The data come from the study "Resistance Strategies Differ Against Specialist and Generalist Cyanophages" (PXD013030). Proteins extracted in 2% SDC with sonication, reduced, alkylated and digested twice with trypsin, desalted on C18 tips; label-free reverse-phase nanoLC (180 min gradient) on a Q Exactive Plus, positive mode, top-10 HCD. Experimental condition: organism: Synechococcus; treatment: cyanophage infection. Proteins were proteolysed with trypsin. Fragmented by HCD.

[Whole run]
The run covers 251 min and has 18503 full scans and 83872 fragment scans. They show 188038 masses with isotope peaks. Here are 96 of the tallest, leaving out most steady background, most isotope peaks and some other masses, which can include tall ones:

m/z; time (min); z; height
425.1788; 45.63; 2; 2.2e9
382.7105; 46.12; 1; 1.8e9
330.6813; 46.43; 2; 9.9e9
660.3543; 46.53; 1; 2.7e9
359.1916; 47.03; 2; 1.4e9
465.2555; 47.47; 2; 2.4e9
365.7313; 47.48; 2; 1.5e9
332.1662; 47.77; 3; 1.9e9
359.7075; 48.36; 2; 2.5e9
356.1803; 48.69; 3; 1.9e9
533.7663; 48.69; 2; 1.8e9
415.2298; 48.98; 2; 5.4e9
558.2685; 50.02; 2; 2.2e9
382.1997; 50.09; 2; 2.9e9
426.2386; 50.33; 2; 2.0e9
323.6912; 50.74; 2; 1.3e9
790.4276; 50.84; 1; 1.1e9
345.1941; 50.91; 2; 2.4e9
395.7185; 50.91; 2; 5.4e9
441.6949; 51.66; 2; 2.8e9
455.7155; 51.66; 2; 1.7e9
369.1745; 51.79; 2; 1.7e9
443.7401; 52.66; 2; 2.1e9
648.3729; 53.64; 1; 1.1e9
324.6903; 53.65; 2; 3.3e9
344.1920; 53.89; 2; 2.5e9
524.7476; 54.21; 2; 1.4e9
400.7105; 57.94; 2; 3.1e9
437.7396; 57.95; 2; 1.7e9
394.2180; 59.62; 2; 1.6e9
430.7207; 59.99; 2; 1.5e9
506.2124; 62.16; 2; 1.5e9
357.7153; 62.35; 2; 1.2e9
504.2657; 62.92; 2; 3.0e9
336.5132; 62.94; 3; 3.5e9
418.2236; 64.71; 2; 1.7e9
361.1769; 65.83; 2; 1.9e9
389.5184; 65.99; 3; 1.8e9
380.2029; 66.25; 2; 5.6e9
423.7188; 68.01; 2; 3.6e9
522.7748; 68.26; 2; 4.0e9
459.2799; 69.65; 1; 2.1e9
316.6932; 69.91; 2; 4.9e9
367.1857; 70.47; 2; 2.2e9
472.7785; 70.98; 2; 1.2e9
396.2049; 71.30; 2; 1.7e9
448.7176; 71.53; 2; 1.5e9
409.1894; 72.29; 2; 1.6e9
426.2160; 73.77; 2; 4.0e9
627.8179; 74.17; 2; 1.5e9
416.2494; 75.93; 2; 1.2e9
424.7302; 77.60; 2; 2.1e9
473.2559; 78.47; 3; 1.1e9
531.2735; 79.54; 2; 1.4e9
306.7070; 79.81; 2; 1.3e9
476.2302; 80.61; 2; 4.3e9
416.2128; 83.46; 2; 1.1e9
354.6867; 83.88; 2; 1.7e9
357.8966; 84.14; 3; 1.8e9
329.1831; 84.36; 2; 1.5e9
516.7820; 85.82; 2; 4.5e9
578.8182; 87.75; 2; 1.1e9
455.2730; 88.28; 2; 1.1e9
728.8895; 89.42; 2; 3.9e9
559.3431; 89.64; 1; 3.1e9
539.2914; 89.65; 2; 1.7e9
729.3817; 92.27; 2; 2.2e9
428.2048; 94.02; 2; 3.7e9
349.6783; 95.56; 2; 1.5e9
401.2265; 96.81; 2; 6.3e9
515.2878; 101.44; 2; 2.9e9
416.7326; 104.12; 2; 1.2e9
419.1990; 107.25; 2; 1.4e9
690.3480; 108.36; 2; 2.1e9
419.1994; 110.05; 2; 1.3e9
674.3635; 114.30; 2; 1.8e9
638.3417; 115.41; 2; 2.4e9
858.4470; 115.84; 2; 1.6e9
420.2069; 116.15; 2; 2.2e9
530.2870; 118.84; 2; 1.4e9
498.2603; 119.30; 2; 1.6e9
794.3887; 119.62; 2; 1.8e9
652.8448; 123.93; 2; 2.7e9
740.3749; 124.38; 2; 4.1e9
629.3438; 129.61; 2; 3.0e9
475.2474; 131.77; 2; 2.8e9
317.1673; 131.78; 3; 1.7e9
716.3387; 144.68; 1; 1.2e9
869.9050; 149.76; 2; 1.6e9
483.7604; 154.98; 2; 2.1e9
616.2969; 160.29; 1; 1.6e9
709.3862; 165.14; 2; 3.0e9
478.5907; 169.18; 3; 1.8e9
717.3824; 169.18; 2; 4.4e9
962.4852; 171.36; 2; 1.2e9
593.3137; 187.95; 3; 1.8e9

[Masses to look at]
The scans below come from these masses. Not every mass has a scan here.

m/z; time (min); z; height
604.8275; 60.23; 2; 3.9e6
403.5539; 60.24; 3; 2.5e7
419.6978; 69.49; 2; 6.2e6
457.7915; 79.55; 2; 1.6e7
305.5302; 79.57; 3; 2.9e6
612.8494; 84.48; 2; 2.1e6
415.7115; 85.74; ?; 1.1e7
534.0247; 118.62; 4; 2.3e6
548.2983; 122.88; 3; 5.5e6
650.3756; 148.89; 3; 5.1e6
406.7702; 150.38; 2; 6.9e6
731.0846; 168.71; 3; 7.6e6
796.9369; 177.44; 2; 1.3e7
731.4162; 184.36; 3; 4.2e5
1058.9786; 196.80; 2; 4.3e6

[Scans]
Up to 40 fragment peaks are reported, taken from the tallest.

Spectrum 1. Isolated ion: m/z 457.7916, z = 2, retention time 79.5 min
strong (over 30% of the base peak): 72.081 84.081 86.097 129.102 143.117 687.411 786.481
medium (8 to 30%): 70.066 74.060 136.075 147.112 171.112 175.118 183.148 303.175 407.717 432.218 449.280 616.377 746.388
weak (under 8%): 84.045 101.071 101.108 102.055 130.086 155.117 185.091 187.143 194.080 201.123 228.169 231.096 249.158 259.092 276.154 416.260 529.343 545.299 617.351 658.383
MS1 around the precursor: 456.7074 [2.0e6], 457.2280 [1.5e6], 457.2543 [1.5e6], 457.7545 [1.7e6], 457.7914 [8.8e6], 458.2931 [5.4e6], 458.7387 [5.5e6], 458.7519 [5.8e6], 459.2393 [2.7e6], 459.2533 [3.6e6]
Fragment annotation: 175.118 is y1 +R, 303.175 is y2 +Q, 416.260 is y3 +L, 529.343 is y4 +L, 616.377 is y5 +S, 687.411 is y6 +A, 786.481 is y7 +V, 228.169 is b2 +KV, 101.108 is a1, 449.280 is parent-NH3++, 72.081 is imm V, 84.045 is imm Q-NH3, 84.081 is imm K-NH3, 86.097 is imm L/I, 101.071 is imm Q
Best hit: KVASLLQR (confident, 99%)

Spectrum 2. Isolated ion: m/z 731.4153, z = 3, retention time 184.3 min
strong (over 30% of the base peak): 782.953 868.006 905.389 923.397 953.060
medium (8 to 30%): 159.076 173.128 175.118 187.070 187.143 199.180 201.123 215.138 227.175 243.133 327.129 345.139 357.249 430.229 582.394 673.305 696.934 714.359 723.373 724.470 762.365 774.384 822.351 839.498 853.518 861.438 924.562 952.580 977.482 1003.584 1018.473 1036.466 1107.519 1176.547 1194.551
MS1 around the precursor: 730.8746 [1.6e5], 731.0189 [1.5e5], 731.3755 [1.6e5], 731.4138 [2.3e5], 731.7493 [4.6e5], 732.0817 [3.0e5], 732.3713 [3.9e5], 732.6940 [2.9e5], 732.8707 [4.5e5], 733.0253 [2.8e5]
Fragment annotation: -
Best hit: no confident match

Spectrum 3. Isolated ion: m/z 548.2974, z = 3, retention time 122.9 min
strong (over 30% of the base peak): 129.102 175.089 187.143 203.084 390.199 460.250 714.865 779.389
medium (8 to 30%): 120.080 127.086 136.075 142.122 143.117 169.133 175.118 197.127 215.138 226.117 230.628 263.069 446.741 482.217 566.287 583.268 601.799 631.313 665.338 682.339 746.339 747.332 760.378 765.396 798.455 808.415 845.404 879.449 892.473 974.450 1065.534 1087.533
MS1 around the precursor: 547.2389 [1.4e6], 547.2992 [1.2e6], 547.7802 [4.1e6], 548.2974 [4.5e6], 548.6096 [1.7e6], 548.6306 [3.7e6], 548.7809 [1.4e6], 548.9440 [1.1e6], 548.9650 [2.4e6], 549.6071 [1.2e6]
Fragment annotation: 175.118 is y1 +R, 460.250 is y4 +PST, 230.628 is y4++, 631.313 is y6 +GN, 746.339 is y7 +D, 845.404 is y8 +V, 974.450 is y9 +E, 1087.533 is y10 +L, 665.338 is y12++ +GK(cam), 714.865 is y13++ +V, 765.396 is y14++ +T, 215.138 is b2 +LT, 197.127 is b2-H2O, 187.143 is a2
Best hit: LTVGK(cam)LEVDGNPSTR (leaning, 75%)

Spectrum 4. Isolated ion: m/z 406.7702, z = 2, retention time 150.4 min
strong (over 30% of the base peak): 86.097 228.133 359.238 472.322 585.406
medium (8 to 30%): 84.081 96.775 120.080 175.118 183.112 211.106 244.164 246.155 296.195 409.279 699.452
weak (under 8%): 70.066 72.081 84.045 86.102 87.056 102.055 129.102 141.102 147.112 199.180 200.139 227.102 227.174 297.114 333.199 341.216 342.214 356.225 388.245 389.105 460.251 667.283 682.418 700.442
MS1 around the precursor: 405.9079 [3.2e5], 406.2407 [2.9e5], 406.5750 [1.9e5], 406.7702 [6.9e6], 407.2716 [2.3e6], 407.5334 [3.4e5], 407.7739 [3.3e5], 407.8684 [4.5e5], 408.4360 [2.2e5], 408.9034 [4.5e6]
Fragment annotation: 175.118 is y1 +R, 246.155 is y2 +A, 359.238 is y3 +L, 472.322 is y4 +L, 585.406 is y5 +L, 699.452 is y6 +N, 228.133 is b2 +LN, 341.216 is b3 +L, 342.214 is y3-NH3, 682.418 is y6-NH3, 211.106 is b2-NH3, 200.139 is a2, 199.180 is internal LL-CO, 227.174 is internal LL, 86.097 is imm L/I, 87.056 is imm N
Best hit: LNLLLAR (confident, 99%)

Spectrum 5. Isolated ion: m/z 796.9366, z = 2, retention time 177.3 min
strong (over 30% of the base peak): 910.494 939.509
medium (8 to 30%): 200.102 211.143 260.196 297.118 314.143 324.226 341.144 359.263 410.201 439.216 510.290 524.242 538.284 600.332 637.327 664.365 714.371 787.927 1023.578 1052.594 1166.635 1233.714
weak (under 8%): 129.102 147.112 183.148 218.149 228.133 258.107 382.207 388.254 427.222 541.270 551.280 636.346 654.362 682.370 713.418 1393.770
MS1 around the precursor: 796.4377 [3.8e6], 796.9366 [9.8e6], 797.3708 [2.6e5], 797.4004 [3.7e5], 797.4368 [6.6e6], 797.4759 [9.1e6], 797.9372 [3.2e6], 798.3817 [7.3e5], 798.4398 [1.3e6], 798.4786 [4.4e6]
Fragment annotation: 147.112 is y1 +K, 218.149 is y2 +A, 388.254 is y4 +GI, 600.332 is y6 +PD, 713.418 is y7 +L, 939.509 is y9 +PE, 1052.594 is y10 +L, 1166.635 is y11 +N, 1393.770 is y13 +NL, 200.102 is b2 +QA, 314.143 is b3 +N, 541.270 is b5 +LN, 129.102 is y1-H2O, 297.118 is b3-NH3, 410.201 is b4-NH3, 524.242 is b5-NH3, 636.346 is b6-H2O, 637.327 is b6-NH3, 787.927 is parent-H2O++, 183.148 is internal LP-CO, 211.143 is internal LP, 228.133 is internal NL
Best hit: QANLNLPELPDGIAK (confident, 99%)
Likely also present: EGATPLIPVPAIEER, charge 2, m/z 796.44; its peaks: 258.107 is b3, 682.370 is b7, 714.371 is y6, 910.494 is y8, 1023.578 is y9, 1233.714 is y11

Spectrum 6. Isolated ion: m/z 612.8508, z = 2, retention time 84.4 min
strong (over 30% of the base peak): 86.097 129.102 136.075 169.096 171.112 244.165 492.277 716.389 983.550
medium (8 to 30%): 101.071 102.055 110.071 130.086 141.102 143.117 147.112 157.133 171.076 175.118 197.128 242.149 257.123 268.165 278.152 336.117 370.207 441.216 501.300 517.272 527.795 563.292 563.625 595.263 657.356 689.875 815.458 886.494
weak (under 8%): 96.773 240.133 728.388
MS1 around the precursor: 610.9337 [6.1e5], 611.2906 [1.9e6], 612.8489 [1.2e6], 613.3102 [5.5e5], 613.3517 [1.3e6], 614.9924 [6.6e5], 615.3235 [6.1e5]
Fragment annotation: 147.112 is y1 +K, 501.300 is y5, 716.389 is y7 +SQ, 815.458 is y8 +V, 886.494 is y9 +A, 983.550 is y10 +P, 492.277 is y10++, 527.795 is y11++ +A, 171.112 is b2 +VA, 242.149 is b3 +A, 129.102 is y1-H2O, 130.086 is y1-NH3, 143.117 is a2, 141.102 is internal AP-CO, 169.096 is internal AP, 197.128 is internal PV, 240.133 is internal AAP, 268.165 is internal PAV, 101.071 is imm Q
Best hit: VAAPAVSQPVASK (confident, 99%)

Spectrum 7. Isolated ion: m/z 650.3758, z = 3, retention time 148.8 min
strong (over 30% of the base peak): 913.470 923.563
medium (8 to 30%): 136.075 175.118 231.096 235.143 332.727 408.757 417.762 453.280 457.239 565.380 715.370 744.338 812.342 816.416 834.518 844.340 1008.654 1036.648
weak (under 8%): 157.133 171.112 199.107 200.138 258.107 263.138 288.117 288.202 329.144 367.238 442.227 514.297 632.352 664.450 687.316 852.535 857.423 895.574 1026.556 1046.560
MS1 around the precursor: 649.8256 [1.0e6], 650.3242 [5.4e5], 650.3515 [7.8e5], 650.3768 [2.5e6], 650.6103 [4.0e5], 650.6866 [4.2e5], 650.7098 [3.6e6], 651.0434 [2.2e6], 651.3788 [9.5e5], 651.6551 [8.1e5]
Fragment annotation: 175.118 is y1 +R, 288.202 is y2 +L, 514.297 is y4 +PE, 715.370 is y6 +SN, 816.416 is y7 +T, 913.470 is y8 +P, 457.239 is y8++, 1026.556 is y9 +I, 565.380 is b5, 664.450 is b6 +V, 332.727 is b6++, 852.535 is b8 +ST, 923.563 is b9 +A, 1036.648 is b10 +I, 367.238 is b7-H2O++, 834.518 is b8-H2O, 417.762 is b8-H2O++, 453.280 is b9-H2O++, 895.574 is a9, 1008.654 is a10, 171.112 is internal PT-CO, 199.107 is internal PT
Best hit: RPIVVVSTAIPTSNPELR (confident, 99%)

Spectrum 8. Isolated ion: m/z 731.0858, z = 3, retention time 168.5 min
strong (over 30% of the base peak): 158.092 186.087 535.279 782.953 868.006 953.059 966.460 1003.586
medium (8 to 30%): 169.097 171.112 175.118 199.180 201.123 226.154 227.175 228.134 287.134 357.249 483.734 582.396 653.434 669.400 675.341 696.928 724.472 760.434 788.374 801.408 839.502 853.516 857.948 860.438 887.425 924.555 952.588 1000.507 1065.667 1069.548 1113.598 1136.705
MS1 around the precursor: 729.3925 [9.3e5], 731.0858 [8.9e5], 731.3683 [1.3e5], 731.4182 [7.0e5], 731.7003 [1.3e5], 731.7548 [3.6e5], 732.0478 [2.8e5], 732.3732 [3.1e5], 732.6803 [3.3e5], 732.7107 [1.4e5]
Fragment annotation: 357.249 is y3 +PIK, 582.396 is y5 +PK, 653.434 is y6 +A, 724.472 is y7 +A, 853.516 is y8 +E, 952.588 is y9 +V, 1065.667 is y10 +L, 1136.705 is y11 +A, 696.928 is y13++ +AK(cam), 782.953 is y15++ +GD, 839.502 is y16++ +L, 868.006 is y17++ +G, 924.555 is y18++ +L, 953.059 is y19++ +G, 1003.586 is y20++ +T, 186.087 is b2 +NA, 287.134 is b3 +T, 158.092 is a2, 169.097 is internal AP, 171.112 is internal GL, 226.154 is internal PK, 228.134 is internal GLG
Best hit: NATGLGLGDAK(cam)ALVEAAPKPIK (leaning, 70%)

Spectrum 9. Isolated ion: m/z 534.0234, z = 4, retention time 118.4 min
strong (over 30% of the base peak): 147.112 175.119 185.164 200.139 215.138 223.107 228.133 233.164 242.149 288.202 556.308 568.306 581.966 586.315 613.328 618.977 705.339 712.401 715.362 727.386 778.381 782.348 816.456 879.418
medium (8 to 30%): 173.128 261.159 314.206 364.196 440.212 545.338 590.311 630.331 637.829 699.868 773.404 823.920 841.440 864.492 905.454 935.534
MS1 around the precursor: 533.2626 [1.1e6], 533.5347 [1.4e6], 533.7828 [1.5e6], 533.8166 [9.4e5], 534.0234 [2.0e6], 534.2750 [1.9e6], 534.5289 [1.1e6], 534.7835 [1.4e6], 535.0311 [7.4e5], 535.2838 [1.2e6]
Fragment annotation: 147.112 is y1 +K, 879.418 is y9, 440.212 is y9++, 823.920 is y15++, 581.966 is y16+++ +P, 261.159 is b2 +FI, 200.139 is y2-H2O, 864.492 is b7-H2O, 233.164 is a2
Best hit: FIEPPK(cam)LEDKPAESGGYAK (doubtful, 20%) or FIEPPKLEDK(cam)PAESGGYAK (doubtful, 10%)
Same sequence; the site is what is uncertain.

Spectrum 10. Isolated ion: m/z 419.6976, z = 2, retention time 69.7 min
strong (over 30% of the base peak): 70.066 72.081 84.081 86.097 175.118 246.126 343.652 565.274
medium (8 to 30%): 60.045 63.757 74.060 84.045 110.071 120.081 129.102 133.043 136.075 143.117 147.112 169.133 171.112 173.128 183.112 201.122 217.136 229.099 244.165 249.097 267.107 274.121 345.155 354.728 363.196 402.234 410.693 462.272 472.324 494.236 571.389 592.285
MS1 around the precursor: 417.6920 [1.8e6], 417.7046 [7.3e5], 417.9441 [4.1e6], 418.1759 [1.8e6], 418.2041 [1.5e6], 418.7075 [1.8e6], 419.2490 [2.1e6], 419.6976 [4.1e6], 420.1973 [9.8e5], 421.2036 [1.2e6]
Fragment annotation: 175.118 is y1 +R, 363.196 is y3 +ST, 494.236 is y4 +M, 565.274 is y5 +A, 274.121 is b2 +C(cam)L, 345.155 is b3 +A, 133.043 is a1, 246.126 is a2, 410.693 is parent-H2O++, 60.045 is imm S, 74.060 is imm T, 86.097 is imm L/I
Best hit: C(cam)LAMSTR (fairly confident, 90%)

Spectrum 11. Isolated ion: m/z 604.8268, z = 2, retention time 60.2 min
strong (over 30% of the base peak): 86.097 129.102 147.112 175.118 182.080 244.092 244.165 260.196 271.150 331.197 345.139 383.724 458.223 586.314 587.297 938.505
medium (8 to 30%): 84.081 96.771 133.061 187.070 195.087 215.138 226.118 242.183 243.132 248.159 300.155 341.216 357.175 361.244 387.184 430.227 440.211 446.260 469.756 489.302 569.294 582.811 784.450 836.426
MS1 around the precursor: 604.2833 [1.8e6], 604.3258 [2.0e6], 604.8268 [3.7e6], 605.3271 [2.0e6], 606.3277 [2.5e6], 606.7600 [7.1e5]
Fragment annotation: 175.118 is y1 +R, 938.505 is y9, 469.756 is y9++, 271.150 is b3 +GGR, 836.426 is b9
Best hit: GGRPQAPTAPTR (fairly confident, 90%)

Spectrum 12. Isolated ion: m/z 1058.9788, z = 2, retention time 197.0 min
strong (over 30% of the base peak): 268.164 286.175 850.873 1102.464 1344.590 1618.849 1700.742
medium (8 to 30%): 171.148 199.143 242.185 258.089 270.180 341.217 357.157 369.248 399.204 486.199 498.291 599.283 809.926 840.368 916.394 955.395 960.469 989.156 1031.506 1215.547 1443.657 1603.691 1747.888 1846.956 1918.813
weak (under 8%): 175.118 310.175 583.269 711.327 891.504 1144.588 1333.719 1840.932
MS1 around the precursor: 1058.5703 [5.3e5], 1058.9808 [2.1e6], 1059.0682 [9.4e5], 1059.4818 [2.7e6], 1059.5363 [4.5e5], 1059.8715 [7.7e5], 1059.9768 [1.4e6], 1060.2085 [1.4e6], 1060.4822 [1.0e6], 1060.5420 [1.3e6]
Fragment annotation: 310.175 is y2 +YK, 583.269 is y5 +SDA, 711.327 is y6 +Q, 840.368 is y7 +E, 955.395 is y8 +D, 1102.464 is y9 +F, 1215.547 is y10 +L, 1344.590 is y11 +E, 1443.657 is y12 +V, 1603.691 is y13 +C(cam), 1700.742 is y14 +P, 850.873 is y14++, 916.394 is y15++ +M, 1918.813 is y16 +S, 199.143 is b2 +VV, 286.175 is b3 +S, 268.164 is b3-H2O, 399.204 is b4-H2O, 171.148 is a2, 258.089 is internal PC(cam), 357.157 is internal PC(cam)V, 486.199 is internal PC(cam)VE, 599.283 is internal PC(cam)VEL
Best hit: VVSMPC(cam)VELFDEQSDAYK (confident, 99%)

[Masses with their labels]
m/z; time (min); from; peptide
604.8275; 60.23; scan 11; GGRPQAPTAPTR
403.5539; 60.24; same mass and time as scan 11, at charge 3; GGRPQAPTAPTR
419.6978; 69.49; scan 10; C(cam)LAMSTR
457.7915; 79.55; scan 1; KVASLLQR
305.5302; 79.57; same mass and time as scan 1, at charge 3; KVASLLQR
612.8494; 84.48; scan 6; VAAPAVSQPVASK
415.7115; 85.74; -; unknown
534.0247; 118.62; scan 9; FIEPPK(cam)LEDKPAESGGYAK (only a guess)
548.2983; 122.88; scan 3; LTVGK(cam)LEVDGNPSTR (uncertain)
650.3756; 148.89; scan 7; RPIVVVSTAIPTSNPELR
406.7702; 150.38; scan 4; LNLLLAR
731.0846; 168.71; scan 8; NATGLGLGDAK(cam)ALVEAAPKPIK (uncertain)
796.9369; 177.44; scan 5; QANLNLPELPDGIAK
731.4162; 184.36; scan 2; unknown
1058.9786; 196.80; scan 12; VVSMPC(cam)VELFDEQSDAYK